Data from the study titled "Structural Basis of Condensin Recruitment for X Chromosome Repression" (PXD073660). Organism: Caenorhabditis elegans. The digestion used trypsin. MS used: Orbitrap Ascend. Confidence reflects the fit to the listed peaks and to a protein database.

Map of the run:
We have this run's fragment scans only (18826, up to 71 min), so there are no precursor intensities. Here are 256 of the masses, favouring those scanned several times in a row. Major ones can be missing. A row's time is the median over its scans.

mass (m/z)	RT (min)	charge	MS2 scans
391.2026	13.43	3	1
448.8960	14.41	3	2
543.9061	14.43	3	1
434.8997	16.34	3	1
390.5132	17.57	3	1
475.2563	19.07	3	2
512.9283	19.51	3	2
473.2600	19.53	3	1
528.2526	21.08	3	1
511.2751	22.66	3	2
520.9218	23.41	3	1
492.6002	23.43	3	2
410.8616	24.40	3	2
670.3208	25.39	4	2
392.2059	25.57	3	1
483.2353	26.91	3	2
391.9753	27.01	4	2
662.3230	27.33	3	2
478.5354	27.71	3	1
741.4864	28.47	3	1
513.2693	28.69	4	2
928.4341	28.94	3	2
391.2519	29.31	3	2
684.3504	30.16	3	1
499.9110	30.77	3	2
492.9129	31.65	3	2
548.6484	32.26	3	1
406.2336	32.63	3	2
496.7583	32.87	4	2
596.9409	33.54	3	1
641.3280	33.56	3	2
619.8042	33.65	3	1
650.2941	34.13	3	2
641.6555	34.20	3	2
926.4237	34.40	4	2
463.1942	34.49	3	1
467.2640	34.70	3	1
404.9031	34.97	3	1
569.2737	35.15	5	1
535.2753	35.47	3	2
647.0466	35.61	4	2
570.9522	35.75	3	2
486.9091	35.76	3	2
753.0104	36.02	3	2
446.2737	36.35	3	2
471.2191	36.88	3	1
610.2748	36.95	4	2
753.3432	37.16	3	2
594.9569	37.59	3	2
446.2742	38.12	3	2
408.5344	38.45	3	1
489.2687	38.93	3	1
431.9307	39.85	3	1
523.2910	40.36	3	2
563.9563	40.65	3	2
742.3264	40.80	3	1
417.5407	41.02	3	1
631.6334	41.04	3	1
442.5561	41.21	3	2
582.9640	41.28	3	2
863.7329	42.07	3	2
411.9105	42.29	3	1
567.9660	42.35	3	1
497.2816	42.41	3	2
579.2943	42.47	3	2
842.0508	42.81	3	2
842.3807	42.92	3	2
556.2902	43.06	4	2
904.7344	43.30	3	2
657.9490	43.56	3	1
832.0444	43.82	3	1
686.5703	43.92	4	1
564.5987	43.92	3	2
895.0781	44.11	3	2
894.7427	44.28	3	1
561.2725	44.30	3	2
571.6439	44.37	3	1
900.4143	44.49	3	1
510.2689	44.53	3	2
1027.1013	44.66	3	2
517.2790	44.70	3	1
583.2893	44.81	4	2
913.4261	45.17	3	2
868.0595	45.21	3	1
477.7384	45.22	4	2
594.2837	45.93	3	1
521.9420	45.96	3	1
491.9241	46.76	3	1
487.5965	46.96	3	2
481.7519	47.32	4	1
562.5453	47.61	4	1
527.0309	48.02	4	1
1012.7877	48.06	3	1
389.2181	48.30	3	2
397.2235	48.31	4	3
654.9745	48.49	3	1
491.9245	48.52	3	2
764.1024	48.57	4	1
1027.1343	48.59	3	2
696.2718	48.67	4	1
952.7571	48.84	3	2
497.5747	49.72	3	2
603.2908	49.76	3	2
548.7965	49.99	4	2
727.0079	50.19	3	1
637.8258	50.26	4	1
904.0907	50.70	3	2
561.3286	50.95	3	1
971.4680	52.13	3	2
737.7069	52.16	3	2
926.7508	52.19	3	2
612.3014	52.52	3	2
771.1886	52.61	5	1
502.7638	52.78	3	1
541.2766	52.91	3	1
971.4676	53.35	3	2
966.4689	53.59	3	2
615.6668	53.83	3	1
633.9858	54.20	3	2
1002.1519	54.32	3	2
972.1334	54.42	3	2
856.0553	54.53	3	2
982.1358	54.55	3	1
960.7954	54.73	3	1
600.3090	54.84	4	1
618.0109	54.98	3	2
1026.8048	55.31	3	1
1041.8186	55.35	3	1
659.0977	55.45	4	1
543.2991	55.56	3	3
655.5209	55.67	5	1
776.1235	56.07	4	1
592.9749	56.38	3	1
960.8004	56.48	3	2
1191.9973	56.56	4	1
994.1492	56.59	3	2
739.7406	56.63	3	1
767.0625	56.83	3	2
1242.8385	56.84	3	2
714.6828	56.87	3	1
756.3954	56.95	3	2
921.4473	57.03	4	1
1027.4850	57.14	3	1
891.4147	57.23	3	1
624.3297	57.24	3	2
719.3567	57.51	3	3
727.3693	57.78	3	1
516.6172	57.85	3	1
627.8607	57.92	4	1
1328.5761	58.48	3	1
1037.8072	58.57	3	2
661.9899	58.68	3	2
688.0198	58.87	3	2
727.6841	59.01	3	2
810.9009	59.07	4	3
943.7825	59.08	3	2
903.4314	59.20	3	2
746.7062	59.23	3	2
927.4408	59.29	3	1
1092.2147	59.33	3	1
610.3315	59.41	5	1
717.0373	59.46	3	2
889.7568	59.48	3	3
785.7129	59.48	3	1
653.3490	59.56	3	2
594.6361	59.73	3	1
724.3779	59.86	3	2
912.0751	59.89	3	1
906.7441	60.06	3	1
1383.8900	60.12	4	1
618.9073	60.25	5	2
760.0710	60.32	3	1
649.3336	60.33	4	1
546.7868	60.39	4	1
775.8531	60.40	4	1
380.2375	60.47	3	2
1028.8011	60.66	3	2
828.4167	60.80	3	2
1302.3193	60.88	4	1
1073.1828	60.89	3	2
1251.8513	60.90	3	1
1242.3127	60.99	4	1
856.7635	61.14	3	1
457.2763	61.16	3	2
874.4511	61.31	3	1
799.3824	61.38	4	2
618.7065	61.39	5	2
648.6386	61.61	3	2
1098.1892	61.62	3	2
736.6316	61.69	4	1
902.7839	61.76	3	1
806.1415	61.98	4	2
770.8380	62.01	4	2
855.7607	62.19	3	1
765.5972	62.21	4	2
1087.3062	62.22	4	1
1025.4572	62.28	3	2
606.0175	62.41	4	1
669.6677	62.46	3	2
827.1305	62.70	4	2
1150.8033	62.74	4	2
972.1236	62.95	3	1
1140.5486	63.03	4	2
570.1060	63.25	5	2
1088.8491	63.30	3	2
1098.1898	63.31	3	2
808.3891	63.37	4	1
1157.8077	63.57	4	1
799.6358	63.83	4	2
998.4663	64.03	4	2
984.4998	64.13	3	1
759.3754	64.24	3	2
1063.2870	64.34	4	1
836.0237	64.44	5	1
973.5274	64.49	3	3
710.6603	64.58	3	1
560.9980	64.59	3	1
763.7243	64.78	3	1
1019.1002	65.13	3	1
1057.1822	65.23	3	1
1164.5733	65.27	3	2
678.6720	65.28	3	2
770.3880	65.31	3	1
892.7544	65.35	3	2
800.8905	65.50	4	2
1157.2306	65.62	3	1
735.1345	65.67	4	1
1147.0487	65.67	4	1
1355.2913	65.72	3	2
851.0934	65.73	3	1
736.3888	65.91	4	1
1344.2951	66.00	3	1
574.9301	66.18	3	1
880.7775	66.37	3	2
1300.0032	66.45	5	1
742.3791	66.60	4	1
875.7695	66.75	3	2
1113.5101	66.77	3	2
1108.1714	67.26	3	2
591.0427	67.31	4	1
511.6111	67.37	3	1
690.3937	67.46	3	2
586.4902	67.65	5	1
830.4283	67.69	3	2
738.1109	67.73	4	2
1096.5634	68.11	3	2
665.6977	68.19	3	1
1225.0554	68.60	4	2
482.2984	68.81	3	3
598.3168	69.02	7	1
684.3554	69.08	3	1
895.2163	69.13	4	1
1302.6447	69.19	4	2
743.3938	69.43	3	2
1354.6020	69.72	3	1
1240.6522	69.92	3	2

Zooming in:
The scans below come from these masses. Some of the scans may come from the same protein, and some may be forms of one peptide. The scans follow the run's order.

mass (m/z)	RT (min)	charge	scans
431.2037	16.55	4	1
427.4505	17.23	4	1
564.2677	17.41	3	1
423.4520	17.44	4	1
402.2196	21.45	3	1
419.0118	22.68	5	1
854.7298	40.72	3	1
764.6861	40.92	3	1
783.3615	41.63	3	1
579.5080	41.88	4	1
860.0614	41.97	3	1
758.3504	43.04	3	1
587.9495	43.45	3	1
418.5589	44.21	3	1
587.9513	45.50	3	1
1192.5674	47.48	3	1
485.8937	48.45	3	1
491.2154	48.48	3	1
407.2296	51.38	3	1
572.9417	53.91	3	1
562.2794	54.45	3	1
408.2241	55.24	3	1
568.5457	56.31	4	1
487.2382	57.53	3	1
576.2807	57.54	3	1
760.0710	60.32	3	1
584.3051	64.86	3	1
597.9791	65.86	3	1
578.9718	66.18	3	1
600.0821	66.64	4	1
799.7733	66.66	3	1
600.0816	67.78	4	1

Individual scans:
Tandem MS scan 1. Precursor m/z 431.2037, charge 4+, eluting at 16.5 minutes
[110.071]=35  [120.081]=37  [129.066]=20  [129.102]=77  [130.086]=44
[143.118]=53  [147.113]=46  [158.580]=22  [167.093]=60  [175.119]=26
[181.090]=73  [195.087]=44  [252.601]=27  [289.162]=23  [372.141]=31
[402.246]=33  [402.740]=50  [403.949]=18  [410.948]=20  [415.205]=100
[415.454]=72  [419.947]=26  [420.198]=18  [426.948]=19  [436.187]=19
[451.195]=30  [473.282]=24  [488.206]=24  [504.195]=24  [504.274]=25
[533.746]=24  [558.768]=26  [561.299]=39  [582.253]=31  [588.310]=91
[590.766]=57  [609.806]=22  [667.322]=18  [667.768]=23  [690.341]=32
Suggested sequence: HGH(+57.02)DFNREM(+15.99)HQLK
P(correct): 0.45
Other candidates: (+57.02)-HGHDFNREM(+15.99)HQLK - 0.15; H(+57.02)GHDFNREM(+15.99)HQLK - 0.10
The site of the modification is ambiguous.
Protein: Condensin complex subunit 1 (dpy-28, Q9U2M1), if the peptide is right
Fragment matches (first sequence):
  147.113 y_1
  609.806 y_9²⁺
  667.322 y_10²⁺
  195.087 b_2
  504.195 b_4
  252.601 b_4²⁺
  488.206 b_11³⁺
  129.102 y_1-H2O
  130.086 y_1-NH3
  167.093 a_2
  415.205 precursor-CH4SO⁴⁺
  426.948 precursor-NH3⁴⁺
  110.071 imm. H
  120.081 imm. F
  415.454 precursor-CH4SO⁴⁺+i

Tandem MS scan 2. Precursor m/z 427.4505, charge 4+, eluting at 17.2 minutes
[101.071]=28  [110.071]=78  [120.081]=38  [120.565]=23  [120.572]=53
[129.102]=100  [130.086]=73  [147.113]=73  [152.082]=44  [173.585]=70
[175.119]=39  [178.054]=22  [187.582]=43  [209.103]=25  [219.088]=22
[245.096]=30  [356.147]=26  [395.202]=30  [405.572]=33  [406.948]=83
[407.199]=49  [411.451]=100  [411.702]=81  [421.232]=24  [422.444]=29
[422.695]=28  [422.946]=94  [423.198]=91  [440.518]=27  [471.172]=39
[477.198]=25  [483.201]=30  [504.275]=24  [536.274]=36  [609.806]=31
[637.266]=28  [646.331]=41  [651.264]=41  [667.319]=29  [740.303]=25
Suggested sequence: (+42.01)-HGHDFNREM(+15.99)HQLK
P(correct): 0.80
Protein: Condensin complex subunit 1 (dpy-28, Q9U2M1), if the peptide is right
Fragment matches:
  147.113 y_1
  536.274 y_8²⁺
  609.806 y_9²⁺
  667.319 y_10²⁺
  187.582 b_3²⁺
  245.096 b_4²⁺
  440.518 b_10³⁺
  483.201 b_11³⁺
  129.102 y_1-H2O
  130.086 y_1-NH3
  504.275 y_8-CH4SO²⁺
  219.088 b_2-H2O
  356.147 b_3-H2O
  471.172 b_4-H2O
  651.264 b_10-H2O²⁺
  152.082 a_1
  209.103 a_2
  411.451 precursor-CH4SO⁴⁺
  422.946 precursor-H2O⁴⁺
  423.198 precursor-NH3⁴⁺
  101.071 imm. Q
  110.071 imm. H
  120.081 imm. F
  411.702 precursor-CH4SO⁴⁺+i

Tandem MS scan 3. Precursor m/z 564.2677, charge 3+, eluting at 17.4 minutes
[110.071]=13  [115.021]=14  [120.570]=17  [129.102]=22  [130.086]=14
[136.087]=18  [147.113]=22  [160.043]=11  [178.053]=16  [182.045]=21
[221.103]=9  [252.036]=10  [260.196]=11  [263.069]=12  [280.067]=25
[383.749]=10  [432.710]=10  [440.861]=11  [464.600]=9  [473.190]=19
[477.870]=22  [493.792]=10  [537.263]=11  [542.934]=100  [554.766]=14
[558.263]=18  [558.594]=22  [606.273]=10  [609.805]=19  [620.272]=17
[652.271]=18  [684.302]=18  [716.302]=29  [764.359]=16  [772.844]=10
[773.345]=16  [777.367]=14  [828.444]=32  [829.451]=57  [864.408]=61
Suggested sequence: (+26.02)-HGHDFNREM(+15.99)HQLK
P(correct): 0.75
Protein: Condensin complex subunit 1 (dpy-28, Q9U2M1), if the peptide is right
Fragment matches:
  147.113 y_1
  260.196 y_2
  609.805 y_9²⁺
  764.359 y_12²⁺
  221.103 b_2
  473.190 b_4
  652.271 b_10²⁺
  716.302 b_11²⁺
  772.844 b_12²⁺
  129.102 y_1-H2O
  130.086 y_1-NH3
  136.087 a_1
  542.934 precursor-CH4SO³⁺
  558.263 precursor-H2O³⁺
  558.594 precursor-NH3³⁺
  110.071 imm. H
  773.345 b_12²⁺+i

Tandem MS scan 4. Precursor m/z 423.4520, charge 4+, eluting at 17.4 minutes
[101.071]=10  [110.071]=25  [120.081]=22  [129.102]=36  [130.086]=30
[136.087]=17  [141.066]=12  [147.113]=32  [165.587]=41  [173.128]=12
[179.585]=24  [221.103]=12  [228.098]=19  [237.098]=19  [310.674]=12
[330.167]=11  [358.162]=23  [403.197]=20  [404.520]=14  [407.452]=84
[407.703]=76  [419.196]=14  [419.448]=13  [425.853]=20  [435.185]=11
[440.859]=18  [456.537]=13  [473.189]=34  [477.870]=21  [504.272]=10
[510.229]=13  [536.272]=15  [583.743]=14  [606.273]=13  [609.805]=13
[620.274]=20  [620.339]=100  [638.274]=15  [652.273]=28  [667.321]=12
Suggested sequence: (+26.02)-HGHDFNREM(+15.99)HQLK
P(correct): 0.80
Protein: Condensin complex subunit 1 (dpy-28, Q9U2M1), if the peptide is right
Fragment matches:
  147.113 y_1
  536.272 y_8²⁺
  609.805 y_9²⁺
  667.321 y_10²⁺
  221.103 b_2
  358.162 b_3
  179.585 b_3²⁺
  473.189 b_4
  237.098 b_4²⁺
  510.229 b_8²⁺
  583.743 b_9²⁺
  652.273 b_10²⁺
  435.185 b_10³⁺
  477.870 b_11³⁺
  129.102 y_1-H2O
  130.086 y_1-NH3
  504.272 y_8-CH4SO²⁺
  136.087 a_1
  330.167 a_3
  407.452 precursor-CH4SO⁴⁺
  419.196 precursor-NH3⁴⁺
  101.071 imm. Q
  110.071 imm. H
  120.081 imm. F
  407.703 precursor-CH4SO⁴⁺+i
  419.448 precursor-NH3⁴⁺+i

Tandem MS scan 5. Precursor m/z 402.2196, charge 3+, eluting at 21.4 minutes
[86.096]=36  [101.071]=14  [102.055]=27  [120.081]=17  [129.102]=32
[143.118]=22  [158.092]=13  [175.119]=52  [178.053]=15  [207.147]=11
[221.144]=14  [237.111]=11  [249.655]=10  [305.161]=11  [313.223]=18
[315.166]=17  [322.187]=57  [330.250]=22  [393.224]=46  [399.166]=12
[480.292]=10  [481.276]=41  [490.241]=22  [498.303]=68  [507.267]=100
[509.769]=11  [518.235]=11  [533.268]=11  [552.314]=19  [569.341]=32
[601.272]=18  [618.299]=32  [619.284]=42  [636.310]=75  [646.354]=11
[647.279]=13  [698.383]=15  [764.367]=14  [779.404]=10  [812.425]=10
Suggested sequence: KAIQGAENAFR
P(correct): 0.99
Protein: Condensin complex subunit 1 (dpy-28, Q9U2M1)
Fragment matches:
  175.119 y_1
  322.187 y_2
  393.224 y_3
  507.267 y_4
  636.310 y_5
  764.367 y_7
  313.223 b_3
  221.144 b_4²⁺
  498.303 b_5
  249.655 b_5²⁺
  569.341 b_6
  698.383 b_7
  812.425 b_8
  158.092 y_1-NH3
  305.161 y_2-NH3
  490.241 y_4-NH3
  618.299 y_5-H2O
  619.284 y_5-NH3
  480.292 b_5-H2O
  481.276 b_5-NH3
  552.314 b_6-NH3
  86.096 imm. L/I
  101.071 imm. Q
  102.055 imm. E
  120.081 imm. F

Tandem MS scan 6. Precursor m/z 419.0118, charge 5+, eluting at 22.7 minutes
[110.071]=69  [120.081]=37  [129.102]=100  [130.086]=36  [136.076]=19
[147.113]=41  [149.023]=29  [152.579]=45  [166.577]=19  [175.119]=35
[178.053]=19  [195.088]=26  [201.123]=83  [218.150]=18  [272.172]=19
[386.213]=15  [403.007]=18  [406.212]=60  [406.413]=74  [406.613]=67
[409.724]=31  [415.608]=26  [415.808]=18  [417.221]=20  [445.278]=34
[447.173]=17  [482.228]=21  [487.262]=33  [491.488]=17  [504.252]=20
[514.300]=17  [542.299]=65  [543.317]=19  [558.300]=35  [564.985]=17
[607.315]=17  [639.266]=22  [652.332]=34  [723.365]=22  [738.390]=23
Suggested sequence: HGHDFNREM(+15.99)HQLKLNAK
P(correct): 0.90
Protein: Condensin complex subunit 1 (dpy-28, Q9U2M1)
Fragment matches:
  147.113 y_1
  218.150 y_2
  445.278 y_4
  195.088 b_2
  166.577 b_3²⁺
  447.173 b_4
  639.266 b_10²⁺
  129.102 y_1-H2O
  130.086 y_1-NH3
  201.123 y_2-NH3
  406.212 precursor-CH4SO⁵⁺
  415.608 precursor-NH3⁵⁺
  110.071 imm. H
  120.081 imm. F
  406.413 precursor-CH4SO⁵⁺+i
  406.613 precursor-CH4SO⁵⁺+2i
  415.808 precursor-NH3⁵⁺+i

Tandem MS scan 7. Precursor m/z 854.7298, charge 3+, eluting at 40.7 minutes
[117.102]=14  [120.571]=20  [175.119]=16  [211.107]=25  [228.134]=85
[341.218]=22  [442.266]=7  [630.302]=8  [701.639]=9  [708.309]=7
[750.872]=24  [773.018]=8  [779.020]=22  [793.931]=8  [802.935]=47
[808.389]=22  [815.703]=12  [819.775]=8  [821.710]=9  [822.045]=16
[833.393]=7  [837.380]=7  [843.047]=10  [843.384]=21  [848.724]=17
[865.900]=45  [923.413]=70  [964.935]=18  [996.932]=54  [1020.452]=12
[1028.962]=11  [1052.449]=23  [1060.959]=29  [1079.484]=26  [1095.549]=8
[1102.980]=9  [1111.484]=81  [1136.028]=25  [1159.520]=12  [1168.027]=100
Suggested sequence: VQLTQM(+15.99)DDDQLLENEQEARDR
P(correct): 0.99
Protein: Condensin complex subunit 1 (dpy-28, Q9U2M1)
Fragment matches:
  175.119 y_1
  630.302 y_10²⁺
  750.872 y_12²⁺
  808.389 y_13²⁺
  865.900 y_14²⁺
  923.413 y_15²⁺
  996.932 y_16²⁺
  1060.959 y_17²⁺
  1111.484 y_18²⁺
  1168.027 y_19²⁺
  779.020 y_19³⁺
  821.710 y_20³⁺
  228.134 b_2
  341.218 b_3
  442.266 b_4
  964.935 y_16-CH4SO²⁺
  1028.962 y_17-CH4SO²⁺
  1052.449 y_17-NH3²⁺
  1079.484 y_18-CH4SO²⁺
  1102.980 y_18-NH3²⁺
  1136.028 y_19-CH4SO²⁺
  1159.520 y_19-NH3²⁺
  211.107 b_2-NH3
  833.393 precursor-CH4SO³⁺
  848.724 precursor-H2O³⁺
  822.045 y_20³⁺+i

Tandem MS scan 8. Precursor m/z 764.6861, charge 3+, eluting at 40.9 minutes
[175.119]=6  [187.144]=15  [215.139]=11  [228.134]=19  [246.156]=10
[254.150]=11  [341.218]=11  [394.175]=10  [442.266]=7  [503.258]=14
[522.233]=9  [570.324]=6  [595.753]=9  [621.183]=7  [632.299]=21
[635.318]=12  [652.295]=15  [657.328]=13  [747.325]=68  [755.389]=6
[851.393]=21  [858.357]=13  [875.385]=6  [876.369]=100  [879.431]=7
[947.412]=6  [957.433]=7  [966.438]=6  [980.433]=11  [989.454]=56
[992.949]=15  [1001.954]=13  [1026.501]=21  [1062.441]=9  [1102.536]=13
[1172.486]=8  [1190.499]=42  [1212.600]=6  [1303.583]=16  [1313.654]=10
Relative to scan 7, the neutral mass is about 270.13 Da lighter. The peaks in common include that scan's b_2, b_3, b_4 and y_1.
Suggested sequence: VQLTQM(+15.99)DDDQLLEN(+0.98)EQEAR
P(correct): 0.90
Protein: Condensin complex subunit 1 (dpy-28, Q9U2M1)
Fragment matches:
  175.119 y_1
  246.156 y_2
  503.258 y_4
  632.299 y_5
  747.325 y_6
  876.369 y_7
  989.454 y_8
  1102.536 y_9
  228.134 b_2
  341.218 b_3
  442.266 b_4
  570.324 b_5
  947.412 b_8
  1062.441 b_9
  1190.499 b_10
  1303.583 b_11
  858.357 y_7-H2O
  1172.486 b_10-H2O
  187.144 internal LT-CO
  215.139 internal LT

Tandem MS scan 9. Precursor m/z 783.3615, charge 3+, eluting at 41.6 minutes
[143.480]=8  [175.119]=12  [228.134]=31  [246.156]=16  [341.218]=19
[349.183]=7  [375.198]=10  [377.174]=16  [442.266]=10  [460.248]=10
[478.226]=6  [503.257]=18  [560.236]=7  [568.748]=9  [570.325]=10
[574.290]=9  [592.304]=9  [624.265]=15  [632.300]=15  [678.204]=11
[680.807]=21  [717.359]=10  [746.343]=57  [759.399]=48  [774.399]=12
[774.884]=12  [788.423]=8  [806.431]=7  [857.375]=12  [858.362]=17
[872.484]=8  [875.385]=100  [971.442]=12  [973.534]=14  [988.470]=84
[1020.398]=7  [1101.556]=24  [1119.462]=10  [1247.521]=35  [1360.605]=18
Suggested sequence: VQLTQM(+15.99)DDD(+57.02)QLLENEQEAR
P(correct): 0.25
Other candidates: VQLTQM(+15.99)DD(+57.02)DQLLENEQEAR - 0.25; VQLTQM(+15.99)D(+57.02)DDQLLENEQEAR - 0.25
The site of the modification is ambiguous.
Protein: Condensin complex subunit 1 (dpy-28, Q9U2M1), if the peptide is right
Fragment matches (first sequence):
  175.119 y_1
  246.156 y_2
  375.198 y_3
  503.257 y_4
  632.300 y_5
  746.343 y_6
  875.385 y_7
  988.470 y_8
  1101.556 y_9
  228.134 b_2
  341.218 b_3
  442.266 b_4
  570.325 b_5
  717.359 b_6
  1119.462 b_9
  1247.521 b_10
  1360.605 b_11
  857.375 y_7-H2O
  858.362 y_7-NH3
  971.442 y_8-NH3

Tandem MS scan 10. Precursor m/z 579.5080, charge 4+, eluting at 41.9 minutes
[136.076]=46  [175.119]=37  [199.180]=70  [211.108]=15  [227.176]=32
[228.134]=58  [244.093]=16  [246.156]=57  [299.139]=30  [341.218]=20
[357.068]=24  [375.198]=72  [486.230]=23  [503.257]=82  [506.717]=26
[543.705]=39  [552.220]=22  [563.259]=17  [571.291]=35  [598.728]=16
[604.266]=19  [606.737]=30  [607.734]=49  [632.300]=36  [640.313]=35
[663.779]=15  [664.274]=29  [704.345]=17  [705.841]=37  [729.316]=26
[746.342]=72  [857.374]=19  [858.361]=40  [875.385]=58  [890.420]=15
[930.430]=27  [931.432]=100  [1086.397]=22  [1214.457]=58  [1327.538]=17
Compared with scan 8, this peptide measures about 22.97 Da heavier. Recurring here: scan 8's b_2, b_3, y_1, y_2, y_4 and y_5.
Suggested sequence: VQLTQM(+15.99)DDDQLLENEQEAR, carrying an aluminium ion in place of three protons (+23.958 Da) at an undetermined site
P(correct): 0.90
Protein: Condensin complex subunit 1 (dpy-28, Q9U2M1)
Fragment matches:
  175.119 y_1
  246.156 y_2
  375.198 y_3
  503.257 y_4
  632.300 y_5
  746.342 y_6
  875.385 y_7
  228.134 b_2
  341.218 b_3
  1086.397 b_9
  1214.457 b_10
  1327.538 b_11
  486.230 y_4-NH3
  729.316 y_6-NH3
  857.374 y_7-H2O
  858.361 y_7-NH3
  211.108 b_2-NH3
  199.180 internal LL-CO
  227.176 internal LL
  244.093 internal DQ

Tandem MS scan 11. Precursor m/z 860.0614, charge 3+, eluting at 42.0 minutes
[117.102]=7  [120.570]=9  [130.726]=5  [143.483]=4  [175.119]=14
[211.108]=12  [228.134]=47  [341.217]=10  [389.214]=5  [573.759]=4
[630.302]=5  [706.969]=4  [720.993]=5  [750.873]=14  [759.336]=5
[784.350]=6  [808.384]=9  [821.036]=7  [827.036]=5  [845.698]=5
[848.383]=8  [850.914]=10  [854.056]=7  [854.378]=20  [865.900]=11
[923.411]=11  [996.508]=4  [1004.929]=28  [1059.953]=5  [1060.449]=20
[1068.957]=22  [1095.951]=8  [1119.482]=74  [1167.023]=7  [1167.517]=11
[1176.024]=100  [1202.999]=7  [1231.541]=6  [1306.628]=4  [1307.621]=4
Relative to scan 7, this peptide measures about 15.99 Da heavier. Recurring here: that scan's b_2, b_3, y_1, y_10²⁺, y_12²⁺, y_13²⁺, y_14²⁺ and y_15²⁺. Shifted by that mass, divided by the ion's charge: scan 7's y_16²⁺ to 1004.929, y_17²⁺ to 1068.957, y_18²⁺ to 1119.482, y_19²⁺ to 1176.024, y_19³⁺ to 784.350.
Suggested sequence: VQLTQM(+31.99)DDDQLLENEQEARDR
P(correct): 0.90
Protein: Condensin complex subunit 1 (dpy-28, Q9U2M1)
Fragment matches:
  175.119 y_1
  573.759 y_9²⁺
  630.302 y_10²⁺
  750.873 y_12²⁺
  808.384 y_13²⁺
  865.900 y_14²⁺
  923.411 y_15²⁺
  1004.929 y_16²⁺
  1068.957 y_17²⁺
  1119.482 y_18²⁺
  1176.024 y_19²⁺
  784.350 y_19³⁺
  827.036 y_20³⁺
  228.134 b_2
  341.217 b_3
  848.383 b_7
  1059.953 y_17-H2O²⁺
  1060.449 y_17-NH3²⁺
  1167.023 y_19-H2O²⁺
  1167.517 y_19-NH3²⁺
  1231.541 y_20-NH3²⁺
  211.108 b_2-NH3
  854.056 precursor-H2O³⁺
  854.378 precursor-NH3³⁺

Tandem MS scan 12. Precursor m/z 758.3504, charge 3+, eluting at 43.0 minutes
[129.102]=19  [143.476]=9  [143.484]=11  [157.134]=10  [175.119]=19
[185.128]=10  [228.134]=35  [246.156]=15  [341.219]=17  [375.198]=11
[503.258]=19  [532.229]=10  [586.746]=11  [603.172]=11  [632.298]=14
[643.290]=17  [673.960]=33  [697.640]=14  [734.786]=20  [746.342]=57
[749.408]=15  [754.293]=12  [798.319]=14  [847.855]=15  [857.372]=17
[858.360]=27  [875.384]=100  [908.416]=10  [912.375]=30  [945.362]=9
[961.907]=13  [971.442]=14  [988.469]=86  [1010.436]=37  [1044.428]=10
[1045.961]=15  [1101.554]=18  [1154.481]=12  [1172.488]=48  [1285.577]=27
Suggested sequence: VQLT(-18.01)QM(+15.99)DDDQLLENEQEAR
P(correct): 0.30
Other candidates: VQLTQM(+15.99)D(-18.01)DDQLLENEQEAR - 0.20; VQLTQM(+15.99)DD(-18.01)DQLLENEQEAR - 0.20; VQLTQM(+15.99)DDD(-18.01)QLLENEQEAR - 0.15
The site of the modification is ambiguous.
Protein: Condensin complex subunit 1 (dpy-28, Q9U2M1)
Fragment matches (first sequence):
  175.119 y_1
  246.156 y_2
  375.198 y_3
  503.258 y_4
  632.298 y_5
  746.342 y_6
  875.384 y_7
  988.469 y_8
  1101.554 y_9
  228.134 b_2
  341.219 b_3
  1044.428 b_9
  1172.488 b_10
  1285.577 b_11
  857.372 y_7-H2O
  858.360 y_7-NH3
  971.442 y_8-NH3
  912.375 b_8-NH3
  1154.481 b_10-H2O

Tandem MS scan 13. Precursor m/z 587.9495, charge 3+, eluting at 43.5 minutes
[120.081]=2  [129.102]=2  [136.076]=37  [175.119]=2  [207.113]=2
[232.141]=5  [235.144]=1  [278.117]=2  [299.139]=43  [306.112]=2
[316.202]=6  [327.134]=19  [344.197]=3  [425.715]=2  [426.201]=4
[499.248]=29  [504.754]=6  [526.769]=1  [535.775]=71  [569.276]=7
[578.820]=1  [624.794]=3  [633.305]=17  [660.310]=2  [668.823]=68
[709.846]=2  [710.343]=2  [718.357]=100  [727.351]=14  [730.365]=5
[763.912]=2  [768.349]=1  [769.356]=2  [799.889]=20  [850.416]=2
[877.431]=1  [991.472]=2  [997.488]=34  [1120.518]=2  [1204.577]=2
Suggested sequence: YYVAQENFPFRD(+57.02)R
P(correct): 0.65
Protein: Condensin complex subunit 1 (dpy-28, Q9U2M1), if the peptide is right
Fragment matches:
  175.119 y_1
  504.754 y_7²⁺
  569.276 y_8²⁺
  633.305 y_9²⁺
  668.823 y_10²⁺
  718.357 y_11²⁺
  799.889 y_12²⁺
  327.134 b_2
  426.201 b_3
  730.365 y_5-NH3
  877.431 y_6-NH3
  991.472 y_7-NH3
  1120.518 y_8-NH3
  624.794 y_9-NH3²⁺
  660.310 y_10-NH3²⁺
  709.846 y_11-NH3²⁺
  299.139 a_2
  120.081 imm. F
  136.076 imm. Y
  710.343 y_11-NH3²⁺+i

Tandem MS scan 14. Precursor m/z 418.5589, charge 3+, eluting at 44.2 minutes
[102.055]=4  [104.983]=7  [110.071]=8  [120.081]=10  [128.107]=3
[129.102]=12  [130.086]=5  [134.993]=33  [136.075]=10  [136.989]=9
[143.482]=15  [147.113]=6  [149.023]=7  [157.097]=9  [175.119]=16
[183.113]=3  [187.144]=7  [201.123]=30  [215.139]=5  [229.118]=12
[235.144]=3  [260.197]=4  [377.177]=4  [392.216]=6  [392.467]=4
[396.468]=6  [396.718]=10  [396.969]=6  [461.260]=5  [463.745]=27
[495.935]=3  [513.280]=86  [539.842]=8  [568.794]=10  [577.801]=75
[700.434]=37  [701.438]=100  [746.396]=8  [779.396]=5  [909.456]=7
Suggested sequence: VEVYD(+57.02)IFRR
P(correct): 0.70
Protein: Condensin complex subunit 1 (dpy-28, Q9U2M1), if the peptide is right
Fragment matches:
  175.119 y_1
  463.745 y_6²⁺
  513.280 y_7²⁺
  577.801 y_8²⁺
  229.118 b_2
  461.260 y_3-NH3
  746.396 y_5-NH3
  909.456 y_6-NH3
  568.794 y_8-H2O²⁺
  201.123 a_2
  102.055 imm. E
  120.081 imm. F
  136.075 imm. Y

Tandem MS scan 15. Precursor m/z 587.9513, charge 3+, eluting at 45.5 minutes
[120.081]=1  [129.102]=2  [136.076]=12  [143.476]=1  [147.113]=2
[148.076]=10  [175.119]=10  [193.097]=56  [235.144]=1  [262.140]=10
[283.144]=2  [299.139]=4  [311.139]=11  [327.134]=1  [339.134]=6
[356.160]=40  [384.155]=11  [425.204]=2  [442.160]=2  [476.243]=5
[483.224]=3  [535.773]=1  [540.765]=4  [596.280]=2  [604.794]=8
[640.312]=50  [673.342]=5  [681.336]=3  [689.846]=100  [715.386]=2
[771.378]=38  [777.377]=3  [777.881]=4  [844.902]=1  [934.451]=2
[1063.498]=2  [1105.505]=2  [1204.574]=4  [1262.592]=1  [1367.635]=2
Suggested sequence: (+57.02)-YYVAQENFPFRDR
P(correct): 0.85
Protein: Condensin complex subunit 1 (dpy-28, Q9U2M1)
Fragment matches:
  175.119 y_1
  476.243 y_7²⁺
  540.765 y_8²⁺
  604.794 y_9²⁺
  640.312 y_10²⁺
  689.846 y_11²⁺
  771.378 y_12²⁺
  384.155 b_2
  483.224 b_3
  673.342 y_5-NH3
  934.451 y_7-NH3
  1063.498 y_8-NH3
  596.280 y_9-NH3²⁺
  1262.592 y_10-NH3
  681.336 y_11-NH3²⁺
  193.097 a_1
  356.160 a_2
  120.081 imm. F
  136.076 imm. Y

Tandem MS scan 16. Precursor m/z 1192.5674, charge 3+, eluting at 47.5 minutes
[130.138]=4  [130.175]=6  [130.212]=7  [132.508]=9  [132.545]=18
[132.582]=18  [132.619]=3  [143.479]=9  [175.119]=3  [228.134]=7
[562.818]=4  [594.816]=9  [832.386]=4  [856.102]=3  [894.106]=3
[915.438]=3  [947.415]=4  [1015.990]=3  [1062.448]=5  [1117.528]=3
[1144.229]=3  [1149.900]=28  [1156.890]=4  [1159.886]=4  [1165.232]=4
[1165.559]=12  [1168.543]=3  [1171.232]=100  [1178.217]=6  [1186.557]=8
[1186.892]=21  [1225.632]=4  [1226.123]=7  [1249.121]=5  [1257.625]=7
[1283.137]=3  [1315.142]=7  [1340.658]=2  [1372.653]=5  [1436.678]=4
Compared with scan 7, the neutral mass is about 1013.51 Da heavier. Recurring here: scan 7's b_2 and y_1. Shifted by that mass, divided by the ion's charge: that scan's y_12²⁺ to 1257.625 (y_20²⁺ here), y_13²⁺ to 1315.142 (y_21²⁺ here), y_14²⁺ to 1372.653 (y_22²⁺ here).
Suggested sequence: VQLTQM(+15.99)DDDQLLENEQEARDRNNQIM(+15.99)QLR
P(correct): 0.90
Protein: Condensin complex subunit 1 (dpy-28, Q9U2M1)
Fragment matches:
  175.119 y_1
  594.816 y_9²⁺
  1015.990 y_16²⁺
  1257.625 y_20²⁺
  1315.142 y_21²⁺
  1372.653 y_22²⁺
  228.134 b_2
  832.386 b_7
  947.415 b_8
  1062.448 b_9
  562.818 y_9-CH4SO²⁺
  1225.632 y_20-CH4SO²⁺
  1249.121 y_20-NH3²⁺
  1283.137 y_21-CH4SO²⁺
  1340.658 y_22-CH4SO²⁺
  1171.232 precursor-CH4SO³⁺
  1186.557 precursor-H2O³⁺
  1186.892 precursor-NH3³⁺

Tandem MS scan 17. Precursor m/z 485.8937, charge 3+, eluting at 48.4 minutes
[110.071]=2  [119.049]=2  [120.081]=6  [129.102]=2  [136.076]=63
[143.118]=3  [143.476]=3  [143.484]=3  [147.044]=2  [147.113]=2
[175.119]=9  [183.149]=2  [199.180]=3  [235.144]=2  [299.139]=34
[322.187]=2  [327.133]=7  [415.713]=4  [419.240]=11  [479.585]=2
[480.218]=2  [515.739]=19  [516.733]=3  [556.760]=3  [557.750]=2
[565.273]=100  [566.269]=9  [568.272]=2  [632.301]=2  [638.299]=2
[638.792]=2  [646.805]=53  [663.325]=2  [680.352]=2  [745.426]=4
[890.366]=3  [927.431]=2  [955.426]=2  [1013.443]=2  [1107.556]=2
Suggested sequence: YYVAQENFPFR, carrying a sodium ion in place of a proton (+21.982 Da) at an undetermined site
P(correct): 0.90
Protein: Condensin complex subunit 1 (dpy-28, Q9U2M1)
Fragment matches:
  175.119 y_1
  322.187 y_2
  419.240 y_3
  680.352 y_5
  480.218 y_7²⁺
  515.739 y_8²⁺
  565.273 y_9²⁺
  646.805 y_10²⁺
  327.133 b_2
  890.366 b_7
  663.325 y_5-NH3
  1013.443 y_8-NH3
  556.760 y_9-NH3²⁺
  299.139 a_2
  120.081 imm. F
  136.076 imm. Y

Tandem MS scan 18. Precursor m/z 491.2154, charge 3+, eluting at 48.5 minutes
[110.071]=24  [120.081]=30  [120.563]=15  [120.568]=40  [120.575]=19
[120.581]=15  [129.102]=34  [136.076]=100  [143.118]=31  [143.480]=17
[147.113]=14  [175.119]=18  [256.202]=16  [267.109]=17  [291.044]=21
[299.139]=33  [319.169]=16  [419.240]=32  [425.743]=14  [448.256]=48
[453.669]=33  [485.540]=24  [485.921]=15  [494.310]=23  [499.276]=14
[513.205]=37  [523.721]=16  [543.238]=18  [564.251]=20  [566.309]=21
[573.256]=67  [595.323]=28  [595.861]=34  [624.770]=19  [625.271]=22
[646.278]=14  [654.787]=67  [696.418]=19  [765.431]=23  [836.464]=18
Against scan 17, the neutral mass is about 15.97 Da heavier. The peaks in common include scan 17's y_1 and y_3. Shifted by that mass, divided by the ion's charge: scan 17's y_8²⁺ to 523.721, y_9²⁺ to 573.256, y_10²⁺ to 654.787.
Suggested sequence: YYVAQENFPFR + a calcium ion in place of two protons (+37.947 Da) (site open)
P(correct): 0.90
Protein: Condensin complex subunit 1 (dpy-28, Q9U2M1)
Fragment matches:
  175.119 y_1
  419.240 y_3
  566.309 y_4
  523.721 y_8²⁺
  573.256 y_9²⁺
  654.787 y_10²⁺
  564.251 y_9-H2O²⁺
  646.278 y_10-NH3²⁺
  299.139 a_2
  485.540 precursor-NH3³⁺
  120.081 imm. F
  136.076 imm. Y

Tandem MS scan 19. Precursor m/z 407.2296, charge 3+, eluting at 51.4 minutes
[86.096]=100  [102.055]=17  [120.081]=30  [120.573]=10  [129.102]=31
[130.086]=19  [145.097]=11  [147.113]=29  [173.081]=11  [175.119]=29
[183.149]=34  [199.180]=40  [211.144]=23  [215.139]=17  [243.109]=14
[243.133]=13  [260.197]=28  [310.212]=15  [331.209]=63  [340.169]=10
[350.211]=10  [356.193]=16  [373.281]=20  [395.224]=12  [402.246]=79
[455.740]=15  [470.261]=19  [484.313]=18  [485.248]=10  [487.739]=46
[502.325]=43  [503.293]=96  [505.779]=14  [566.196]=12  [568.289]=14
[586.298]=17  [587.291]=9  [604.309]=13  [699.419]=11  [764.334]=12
Suggested sequence: QNLFTLTAGVR
P(correct): 0.99
Protein: Condensin complex subunit 1 (dpy-28, Q9U2M1)
Fragment matches:
  175.119 y_1
  331.209 y_3
  402.246 y_4
  503.293 y_5
  243.109 b_2
  356.193 b_3
  604.309 b_5
  699.419 y_7-H2O
  350.211 y_7-H2O²⁺
  485.248 b_4-H2O
  586.298 b_5-H2O
  215.139 internal TL
  86.096 imm. L/I
  120.081 imm. F

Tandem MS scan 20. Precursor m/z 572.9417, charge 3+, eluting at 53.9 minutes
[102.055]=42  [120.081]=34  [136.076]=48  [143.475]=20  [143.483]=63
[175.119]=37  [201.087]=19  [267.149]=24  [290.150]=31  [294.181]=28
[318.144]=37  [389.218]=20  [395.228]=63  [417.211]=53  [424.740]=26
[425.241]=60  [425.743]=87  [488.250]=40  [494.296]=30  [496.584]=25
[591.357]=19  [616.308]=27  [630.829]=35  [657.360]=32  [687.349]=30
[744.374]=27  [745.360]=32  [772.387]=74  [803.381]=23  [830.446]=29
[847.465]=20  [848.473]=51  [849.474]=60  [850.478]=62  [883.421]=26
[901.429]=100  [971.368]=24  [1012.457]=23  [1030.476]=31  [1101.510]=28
Suggested sequence: W(+31.99)VVAQAEEDYVTFK
P(correct): 0.90
Protein: Condensin complex subunit 1 (dpy-28, Q9U2M1)
Fragment matches:
  294.181 y_2
  395.228 y_3
  494.296 y_4
  657.360 y_5
  772.387 y_6
  901.429 y_7
  1030.476 y_8
  1101.510 y_9
  318.144 b_2
  417.211 b_3
  488.250 b_4
  616.308 b_5
  687.349 b_6
  883.421 y_7-H2O
  1012.457 y_8-H2O
  290.150 a_2
  389.218 a_3
  201.087 internal AE
  102.055 imm. E
  120.081 imm. F
  136.076 imm. Y

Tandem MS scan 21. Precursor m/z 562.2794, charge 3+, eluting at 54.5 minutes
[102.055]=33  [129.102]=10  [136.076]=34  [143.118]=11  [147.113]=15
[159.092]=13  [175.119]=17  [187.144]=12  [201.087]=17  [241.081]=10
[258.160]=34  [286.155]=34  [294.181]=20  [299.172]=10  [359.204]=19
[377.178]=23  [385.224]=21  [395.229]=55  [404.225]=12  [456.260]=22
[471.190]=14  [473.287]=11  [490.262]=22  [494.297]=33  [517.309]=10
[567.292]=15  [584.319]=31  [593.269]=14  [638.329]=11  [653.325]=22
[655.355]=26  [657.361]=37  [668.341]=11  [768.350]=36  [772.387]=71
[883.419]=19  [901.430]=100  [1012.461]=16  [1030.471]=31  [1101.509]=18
Relative to scan 20, the neutral mass is about 31.99 Da lighter. Recurring here: scan 20's y_2, y_3, y_4, y_5, y_6, y_7, y_8 and y_9. Moved by the same mass: that scan's b_2 to 286.155, b_3 to 385.224, b_4 to 456.260, b_5 to 584.319, b_6 to 655.355.
Suggested sequence: WVVAQAEEDYVTFK
P(correct): 0.99
Protein: Condensin complex subunit 1 (dpy-28, Q9U2M1)
Fragment matches:
  147.113 y_1
  294.181 y_2
  395.229 y_3
  494.297 y_4
  657.361 y_5
  772.387 y_6
  901.430 y_7
  1030.471 y_8
  1101.509 y_9
  286.155 b_2
  385.224 b_3
  456.260 b_4
  584.319 b_5
  655.355 b_6
  129.102 y_1-H2O
  883.419 y_7-H2O
  1012.461 y_8-H2O
  567.292 b_5-NH3
  638.329 b_6-NH3
  258.160 a_2
  201.087 internal AE
  299.172 internal VAQ
  102.055 imm. E
  136.076 imm. Y
  159.092 imm. W

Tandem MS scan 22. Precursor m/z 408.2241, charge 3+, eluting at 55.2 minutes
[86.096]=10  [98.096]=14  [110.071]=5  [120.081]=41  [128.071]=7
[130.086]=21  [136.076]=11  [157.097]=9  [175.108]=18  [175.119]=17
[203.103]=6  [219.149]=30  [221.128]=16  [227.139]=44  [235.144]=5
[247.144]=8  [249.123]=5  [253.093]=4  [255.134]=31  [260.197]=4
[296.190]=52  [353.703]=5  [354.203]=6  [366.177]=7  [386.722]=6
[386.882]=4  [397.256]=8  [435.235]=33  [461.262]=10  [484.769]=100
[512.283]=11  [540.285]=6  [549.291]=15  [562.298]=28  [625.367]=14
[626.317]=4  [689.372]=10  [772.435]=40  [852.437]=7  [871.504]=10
Suggested sequence: (+26.02)-VEVYDIFRR
P(correct): 0.85
Protein: Condensin complex subunit 1 (dpy-28, Q9U2M1)
Fragment matches:
  175.119 y_1
  296.190 y_4²⁺
  353.703 y_5²⁺
  435.235 y_6²⁺
  484.769 y_7²⁺
  549.291 y_8²⁺
  255.134 b_2
  354.203 b_3
  461.262 y_3-NH3
  689.372 y_5-NH3
  852.437 y_6-NH3
  540.285 y_8-H2O²⁺
  98.096 a_1
  227.139 a_2
  86.096 imm. L/I
  120.081 imm. F
  136.076 imm. Y

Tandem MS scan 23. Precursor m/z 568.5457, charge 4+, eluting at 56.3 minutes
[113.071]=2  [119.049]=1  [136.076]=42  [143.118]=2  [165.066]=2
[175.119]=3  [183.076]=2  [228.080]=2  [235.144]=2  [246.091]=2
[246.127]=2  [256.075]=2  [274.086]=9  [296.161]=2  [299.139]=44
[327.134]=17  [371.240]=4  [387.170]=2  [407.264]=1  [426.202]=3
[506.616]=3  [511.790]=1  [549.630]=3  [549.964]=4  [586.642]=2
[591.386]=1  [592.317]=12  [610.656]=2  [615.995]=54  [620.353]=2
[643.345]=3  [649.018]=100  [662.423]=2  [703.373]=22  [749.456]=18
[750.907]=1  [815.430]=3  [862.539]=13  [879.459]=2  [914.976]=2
Suggested sequence: YYVAQENFPFRDRIPSLR
P(correct): 0.90
Protein: Condensin complex subunit 1 (dpy-28, Q9U2M1)
Fragment matches:
  175.119 y_1
  371.240 y_6²⁺
  506.616 y_12³⁺
  549.630 y_13³⁺
  592.317 y_14³⁺
  615.995 y_15³⁺
  649.018 y_16³⁺
  703.373 y_17³⁺
  327.134 b_2
  426.202 b_3
  620.353 y_10-NH3²⁺
  750.907 y_12-NH3²⁺
  815.430 y_13-NH3²⁺
  879.459 y_14-NH3²⁺
  914.976 y_15-NH3²⁺
  299.139 a_2
  136.076 imm. Y
  549.964 y_13³⁺+i

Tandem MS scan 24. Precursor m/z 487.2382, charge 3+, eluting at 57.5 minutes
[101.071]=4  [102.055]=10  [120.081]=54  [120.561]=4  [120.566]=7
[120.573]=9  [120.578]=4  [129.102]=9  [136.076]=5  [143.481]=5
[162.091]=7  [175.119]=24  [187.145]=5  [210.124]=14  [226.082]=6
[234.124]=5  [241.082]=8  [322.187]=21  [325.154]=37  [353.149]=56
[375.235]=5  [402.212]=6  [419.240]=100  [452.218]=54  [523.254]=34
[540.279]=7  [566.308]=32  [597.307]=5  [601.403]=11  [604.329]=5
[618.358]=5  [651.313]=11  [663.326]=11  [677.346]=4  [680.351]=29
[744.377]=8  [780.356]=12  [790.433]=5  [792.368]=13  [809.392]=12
Relative to scan 17, this peptide measures about 4.03 Da heavier. Shared peaks include that scan's y_1, y_2, y_3 and y_5.
Suggested sequence: (+26.02)-YYVAQENFPFR
P(correct): 0.90
Protein: Condensin complex subunit 1 (dpy-28, Q9U2M1)
Fragment matches:
  175.119 y_1
  322.187 y_2
  419.240 y_3
  210.124 y_3²⁺
  566.308 y_4
  680.351 y_5
  809.392 y_6
  353.149 b_2
  452.218 b_3
  523.254 b_4
  651.313 b_5
  780.356 b_6
  402.212 y_3-NH3
  663.326 y_5-NH3
  792.368 y_6-NH3
  162.091 a_1
  325.154 a_2
  101.071 imm. Q
  102.055 imm. E
  120.081 imm. F
  136.076 imm. Y

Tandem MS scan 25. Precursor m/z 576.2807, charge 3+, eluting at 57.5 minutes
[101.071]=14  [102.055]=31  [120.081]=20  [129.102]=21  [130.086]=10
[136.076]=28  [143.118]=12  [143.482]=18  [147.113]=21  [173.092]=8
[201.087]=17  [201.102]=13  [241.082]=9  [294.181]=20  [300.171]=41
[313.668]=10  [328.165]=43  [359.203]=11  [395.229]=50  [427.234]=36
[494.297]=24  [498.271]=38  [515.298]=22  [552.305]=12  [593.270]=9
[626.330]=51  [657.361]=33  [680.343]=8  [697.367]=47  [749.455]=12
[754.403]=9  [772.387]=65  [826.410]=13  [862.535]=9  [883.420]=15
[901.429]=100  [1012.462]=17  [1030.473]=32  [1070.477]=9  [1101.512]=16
Compared with scan 21, the neutral mass is about 42.00 Da heavier. The peaks in common include that scan's y_2, y_3, y_4, y_5, y_6, y_7, y_8 and y_9. Moved by the same mass: scan 21's b_2 to 328.165, b_3 to 427.234, b_4 to 498.271, b_5 to 626.330, b_6 to 697.367.
Suggested sequence: (+42.01)-WVVAQAEEDYVTFK
P(correct): 0.90
Protein: Condensin complex subunit 1 (dpy-28, Q9U2M1)
Fragment matches:
  147.113 y_1
  294.181 y_2
  395.229 y_3
  494.297 y_4
  657.361 y_5
  772.387 y_6
  901.429 y_7
  1030.473 y_8
  1101.512 y_9
  328.165 b_2
  427.234 b_3
  498.271 b_4
  626.330 b_5
  697.367 b_6
  826.410 b_7
  1070.477 b_9
  129.102 y_1-H2O
  130.086 y_1-NH3
  883.420 y_7-H2O
  1012.462 y_8-H2O
  680.343 b_6-NH3
  201.102 a_1
  300.171 a_2
  173.092 internal AE-CO
  201.087 internal AE
  101.071 imm. Q
  102.055 imm. E
  120.081 imm. F
  136.076 imm. Y

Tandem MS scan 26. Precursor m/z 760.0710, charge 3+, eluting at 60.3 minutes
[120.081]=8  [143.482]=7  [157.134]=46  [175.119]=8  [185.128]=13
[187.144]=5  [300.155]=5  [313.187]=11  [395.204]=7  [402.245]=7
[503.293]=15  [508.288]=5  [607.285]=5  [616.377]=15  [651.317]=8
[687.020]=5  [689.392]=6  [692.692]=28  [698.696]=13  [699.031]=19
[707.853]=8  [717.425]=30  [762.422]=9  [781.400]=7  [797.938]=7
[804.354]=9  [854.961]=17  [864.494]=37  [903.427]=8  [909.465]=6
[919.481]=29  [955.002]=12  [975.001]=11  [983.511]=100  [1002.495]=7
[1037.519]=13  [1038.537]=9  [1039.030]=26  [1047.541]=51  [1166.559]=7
Relative to scan 19, the neutral mass is about 1058.52 Da heavier. Recurring here: scan 19's y_1, y_4 and y_5.
Suggested sequence: AIQGAENAFRQN(+0.98)LFTLTAGVR
P(correct): 0.50
Other candidates: AIQGAENAFRQ(+0.98)NLFTLTAGVR - 0.45
The site of the modification is ambiguous.
Protein: Condensin complex subunit 1 (dpy-28, Q9U2M1)
Fragment matches (first sequence):
  175.119 y_1
  402.245 y_4
  503.293 y_5
  616.377 y_6
  717.425 y_7
  864.494 y_8
  762.422 y_13²⁺
  797.938 y_14²⁺
  854.961 y_15²⁺
  919.481 y_16²⁺
  955.002 y_17²⁺
  983.511 y_18²⁺
  1047.541 y_19²⁺
  698.696 y_19³⁺
  185.128 b_2
  313.187 b_3
  651.317 b_12²⁺
  707.853 b_13²⁺
  975.001 y_18-NH3²⁺
  1038.537 y_19-H2O²⁺
  1039.030 y_19-NH3²⁺
  157.134 a_2
  120.081 imm. F
  699.031 y_19³⁺+i

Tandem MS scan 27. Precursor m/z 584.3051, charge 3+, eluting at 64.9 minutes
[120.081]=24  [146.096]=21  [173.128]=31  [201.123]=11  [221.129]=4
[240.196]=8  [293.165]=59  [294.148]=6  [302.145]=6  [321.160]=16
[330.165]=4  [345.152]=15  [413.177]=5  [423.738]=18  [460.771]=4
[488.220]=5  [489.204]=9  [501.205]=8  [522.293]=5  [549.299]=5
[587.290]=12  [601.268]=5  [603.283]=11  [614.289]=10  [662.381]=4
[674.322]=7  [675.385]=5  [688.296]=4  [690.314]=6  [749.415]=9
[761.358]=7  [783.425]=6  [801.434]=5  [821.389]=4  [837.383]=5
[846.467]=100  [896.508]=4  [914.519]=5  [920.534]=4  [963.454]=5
Suggested sequence: no peptide assigned

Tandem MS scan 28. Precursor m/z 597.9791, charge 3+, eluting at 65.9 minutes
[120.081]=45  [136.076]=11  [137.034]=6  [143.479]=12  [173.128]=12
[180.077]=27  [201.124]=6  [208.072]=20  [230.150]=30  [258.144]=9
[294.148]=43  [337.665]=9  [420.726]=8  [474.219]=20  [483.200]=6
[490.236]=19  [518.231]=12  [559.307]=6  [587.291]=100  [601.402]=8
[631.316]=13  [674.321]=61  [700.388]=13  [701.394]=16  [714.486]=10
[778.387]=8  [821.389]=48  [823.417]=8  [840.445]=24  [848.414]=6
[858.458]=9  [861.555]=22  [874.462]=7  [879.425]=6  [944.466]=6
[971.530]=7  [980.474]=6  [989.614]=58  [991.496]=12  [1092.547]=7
Suggested sequence: (+57.02)-SITDILTGLFSPGSGNR
P(correct): 0.45
Other candidates: SITD(+57.02)ILTGLFSPGSGNR - 0.25
The site of the modification is ambiguous.
Protein: Condensin complex subunit 1 (dpy-28, Q9U2M1), if the peptide is right
Fragment matches (first sequence):
  490.236 y_5
  587.291 y_6
  294.148 y_6²⁺
  674.321 y_7
  337.665 y_7²⁺
  821.389 y_8
  991.496 y_10
  1092.547 y_11
  258.144 b_2
  474.219 b_4
  700.388 b_6
  858.458 b_8
  840.445 b_8-H2O
  230.150 a_2
  120.081 imm. F

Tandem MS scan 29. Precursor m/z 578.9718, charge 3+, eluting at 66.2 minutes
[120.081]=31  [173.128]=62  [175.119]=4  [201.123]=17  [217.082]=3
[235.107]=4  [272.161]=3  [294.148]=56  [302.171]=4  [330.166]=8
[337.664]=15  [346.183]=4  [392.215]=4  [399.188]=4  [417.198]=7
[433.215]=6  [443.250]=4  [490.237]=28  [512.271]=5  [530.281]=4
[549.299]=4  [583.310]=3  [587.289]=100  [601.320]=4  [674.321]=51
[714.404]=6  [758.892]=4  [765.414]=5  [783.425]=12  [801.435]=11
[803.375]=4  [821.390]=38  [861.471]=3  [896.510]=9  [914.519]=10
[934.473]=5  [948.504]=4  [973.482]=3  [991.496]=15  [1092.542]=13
Suggested sequence: SITDILTGLFSPGSGNR
P(correct): 0.99
Protein: Condensin complex subunit 1 (dpy-28, Q9U2M1)
Fragment matches:
  175.119 y_1
  346.183 y_3
  433.215 y_4
  490.237 y_5
  587.289 y_6
  294.148 y_6²⁺
  674.321 y_7
  337.664 y_7²⁺
  821.390 y_8
  934.473 y_9
  991.496 y_10
  1092.542 y_11
  201.123 b_2
  302.171 b_3
  417.198 b_4
  530.281 b_5
  801.435 b_8
  914.519 b_9
  803.375 y_8-H2O
  973.482 y_10-H2O
  758.892 y_15-H2O²⁺
  399.188 b_4-H2O
  512.271 b_5-H2O
  783.425 b_8-H2O
  896.510 b_9-H2O
  173.128 a_2
  217.082 internal TD
  235.107 internal FS
  272.161 internal LTG
  330.166 internal ITD
  443.250 internal ITDI
  120.081 imm. F

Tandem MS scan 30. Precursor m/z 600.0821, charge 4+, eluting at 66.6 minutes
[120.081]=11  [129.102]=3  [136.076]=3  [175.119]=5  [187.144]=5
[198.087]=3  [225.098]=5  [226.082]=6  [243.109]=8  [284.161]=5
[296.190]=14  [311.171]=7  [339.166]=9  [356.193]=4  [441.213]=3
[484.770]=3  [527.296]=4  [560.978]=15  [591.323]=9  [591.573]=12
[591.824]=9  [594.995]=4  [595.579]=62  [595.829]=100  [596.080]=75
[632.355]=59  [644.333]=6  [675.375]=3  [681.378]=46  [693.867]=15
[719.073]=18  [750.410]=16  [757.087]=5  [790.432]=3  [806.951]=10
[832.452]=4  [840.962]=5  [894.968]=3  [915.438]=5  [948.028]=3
Compared with scan 19, this peptide measures about 1177.63 Da heavier. Recurring here: that scan's b_2, b_3 and y_1.
Suggested sequence: QNLFTLTAGVRVEVYDIFRR
P(correct): 0.90
Protein: Condensin complex subunit 1 (dpy-28, Q9U2M1)
Fragment matches:
  175.119 y_1
  296.190 y_4²⁺
  484.770 y_7²⁺
  790.432 y_13²⁺
  527.296 y_13³⁺
  840.962 y_14²⁺
  560.978 y_14³⁺
  948.028 y_16²⁺
  632.355 y_16³⁺
  681.378 y_17³⁺
  719.073 y_18³⁺
  757.087 y_19³⁺
  243.109 b_2
  356.193 b_3
  832.452 y_14-NH3²⁺
  225.098 b_2-H2O
  226.082 b_2-NH3
  339.166 b_3-NH3
  894.968 b_16-H2O²⁺
  595.579 precursor-H2O⁴⁺
  595.829 precursor-NH3⁴⁺
  120.081 imm. F
  136.076 imm. Y
  596.080 precursor-NH3⁴⁺+i

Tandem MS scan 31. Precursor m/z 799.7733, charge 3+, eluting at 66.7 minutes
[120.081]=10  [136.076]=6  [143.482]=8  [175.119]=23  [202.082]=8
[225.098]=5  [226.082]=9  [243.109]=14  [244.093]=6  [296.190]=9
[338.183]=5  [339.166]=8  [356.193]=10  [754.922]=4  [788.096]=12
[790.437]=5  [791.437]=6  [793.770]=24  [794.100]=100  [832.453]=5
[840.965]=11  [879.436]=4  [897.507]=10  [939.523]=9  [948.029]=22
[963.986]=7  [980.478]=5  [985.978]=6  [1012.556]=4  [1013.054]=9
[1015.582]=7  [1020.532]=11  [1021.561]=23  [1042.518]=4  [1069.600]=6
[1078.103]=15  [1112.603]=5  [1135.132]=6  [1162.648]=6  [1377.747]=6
The same neutral mass as scan 30, in a different charge state and at about the same time. Shared peaks include that scan's b_2, b_3, y_1, y_4²⁺, y_13²⁺, y_14²⁺ and y_16²⁺.
Suggested sequence: QNLFTLTAGVRVEVYDIFRR
P(correct): 0.99
Protein: Condensin complex subunit 1 (dpy-28, Q9U2M1)
Fragment matches:
  175.119 y_1
  296.190 y_4²⁺
  754.922 y_12²⁺
  790.437 y_13²⁺
  840.965 y_14²⁺
  897.507 y_15²⁺
  948.029 y_16²⁺
  1021.561 y_17²⁺
  1078.103 y_18²⁺
  1135.132 y_19²⁺
  243.109 b_2
  356.193 b_3
  832.453 y_14-NH3²⁺
  939.523 y_16-NH3²⁺
  1012.556 y_17-H2O²⁺
  1013.054 y_17-NH3²⁺
  1069.600 y_18-NH3²⁺
  225.098 b_2-H2O
  226.082 b_2-NH3
  338.183 b_3-H2O
  339.166 b_3-NH3
  793.770 precursor-H2O³⁺
  794.100 precursor-NH3³⁺
  120.081 imm. F
  136.076 imm. Y

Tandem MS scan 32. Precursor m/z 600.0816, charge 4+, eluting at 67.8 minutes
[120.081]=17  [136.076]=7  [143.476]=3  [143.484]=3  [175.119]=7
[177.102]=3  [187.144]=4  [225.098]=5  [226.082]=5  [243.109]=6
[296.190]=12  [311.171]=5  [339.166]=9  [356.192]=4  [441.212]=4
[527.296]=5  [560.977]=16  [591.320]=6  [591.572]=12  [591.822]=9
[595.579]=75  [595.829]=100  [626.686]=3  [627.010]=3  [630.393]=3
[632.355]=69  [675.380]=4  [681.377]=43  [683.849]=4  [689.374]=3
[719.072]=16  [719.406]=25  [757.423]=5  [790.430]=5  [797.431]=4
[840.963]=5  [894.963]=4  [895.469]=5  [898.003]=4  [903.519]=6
Same neutral mass as scan 31, in a different charge state. The peaks in common include scan 31's b_2, b_3, y_1, y_4²⁺ and y_14²⁺.
Suggested sequence: QNLFTLTAGVRVEVYDIFRR
P(correct): 0.90
Protein: Condensin complex subunit 1 (dpy-28, Q9U2M1)
Fragment matches:
  175.119 y_1
  296.190 y_4²⁺
  527.296 y_13³⁺
  840.963 y_14²⁺
  560.977 y_14³⁺
  632.355 y_16³⁺
  681.377 y_17³⁺
  719.072 y_18³⁺
  243.109 b_2
  356.192 b_3
  689.374 y_5-NH3
  225.098 b_2-H2O
  226.082 b_2-NH3
  339.166 b_3-NH3
  894.963 b_16-H2O²⁺
  595.579 precursor-H2O⁴⁺
  595.829 precursor-NH3⁴⁺
  120.081 imm. F
  136.076 imm. Y
  719.406 y_18³⁺+i
  895.469 b_16-H2O²⁺+i

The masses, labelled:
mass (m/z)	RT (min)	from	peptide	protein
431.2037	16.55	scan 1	HGH(+57.02)DFNREM(+15.99)HQLK (only a guess)	dpy-28, if the peptide is right
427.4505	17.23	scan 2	(+42.01)-HGHDFNREM(+15.99)HQLK (uncertain)	dpy-28, if the peptide is right
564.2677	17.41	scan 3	(+26.02)-HGHDFNREM(+15.99)HQLK (uncertain)	dpy-28, if the peptide is right
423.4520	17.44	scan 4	(+26.02)-HGHDFNREM(+15.99)HQLK (uncertain)	dpy-28, if the peptide is right
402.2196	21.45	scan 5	KAIQGAENAFR	dpy-28
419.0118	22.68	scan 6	HGHDFNREM(+15.99)HQLKLNAK	dpy-28
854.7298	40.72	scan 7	VQLTQM(+15.99)DDDQLLENEQEARDR	dpy-28
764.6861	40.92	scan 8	VQLTQM(+15.99)DDDQLLEN(+0.98)EQEAR	dpy-28
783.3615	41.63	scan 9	VQLTQM(+15.99)DDD(+57.02)QLLENEQEAR (only a guess)	dpy-28, if the peptide is right
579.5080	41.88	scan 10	VQLTQM(+15.99)DDDQLLENEQEAR with an aluminium ion in place of three protons (+23.958 Da); the site is not settled	dpy-28
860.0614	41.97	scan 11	VQLTQM(+31.99)DDDQLLENEQEARDR	dpy-28
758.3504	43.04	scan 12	VQLT(-18.01)QM(+15.99)DDDQLLENEQEAR (site uncertain)	dpy-28
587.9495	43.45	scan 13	YYVAQENFPFRD(+57.02)R (uncertain)	dpy-28, if the peptide is right
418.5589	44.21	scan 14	VEVYD(+57.02)IFRR (uncertain)	dpy-28, if the peptide is right
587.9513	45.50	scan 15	(+57.02)-YYVAQENFPFRDR	dpy-28
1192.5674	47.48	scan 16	VQLTQM(+15.99)DDDQLLENEQEARDRNNQIM(+15.99)QLR	dpy-28
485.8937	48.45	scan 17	YYVAQENFPFR + a sodium ion in place of a proton (+21.982 Da) (site open)	dpy-28
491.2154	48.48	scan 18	YYVAQENFPFR, carrying a calcium ion in place of two protons (+37.947 Da) at an undetermined site	dpy-28
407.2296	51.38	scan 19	QNLFTLTAGVR	dpy-28
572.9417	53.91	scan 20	W(+31.99)VVAQAEEDYVTFK	dpy-28
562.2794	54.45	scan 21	WVVAQAEEDYVTFK	dpy-28
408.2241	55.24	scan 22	(+26.02)-VEVYDIFRR	dpy-28
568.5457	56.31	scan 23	YYVAQENFPFRDRIPSLR	dpy-28
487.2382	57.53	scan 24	(+26.02)-YYVAQENFPFR	dpy-28
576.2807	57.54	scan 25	(+42.01)-WVVAQAEEDYVTFK	dpy-28
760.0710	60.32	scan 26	AIQGAENAFRQN(+0.98)LFTLTAGVR (site uncertain)	dpy-28
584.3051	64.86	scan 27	not assigned	-
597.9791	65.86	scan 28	(+57.02)-SITDILTGLFSPGSGNR (only a guess)	dpy-28, if the peptide is right
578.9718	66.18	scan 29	SITDILTGLFSPGSGNR	dpy-28
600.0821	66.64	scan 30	QNLFTLTAGVRVEVYDIFRR	dpy-28
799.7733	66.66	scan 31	QNLFTLTAGVRVEVYDIFRR	dpy-28
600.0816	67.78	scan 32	QNLFTLTAGVRVEVYDIFRR	dpy-28

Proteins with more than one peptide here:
- Scans 5, 6, 7, 8, 10, 11, 12, 15, 16, 17, 18, 19, 20, 21, 22, 23, 24, 25, 26, 29, 30, 31 and 32: 14 peptides of Condensin complex subunit 1 (dpy-28, Q9U2M1). These scans cover residues 502-518, 531-561, 570-586, 590-607 and 639-681 of its 1499 residues. Scans 1, 2, 3, 4, 9, 13, 14 and 28 may belong here too.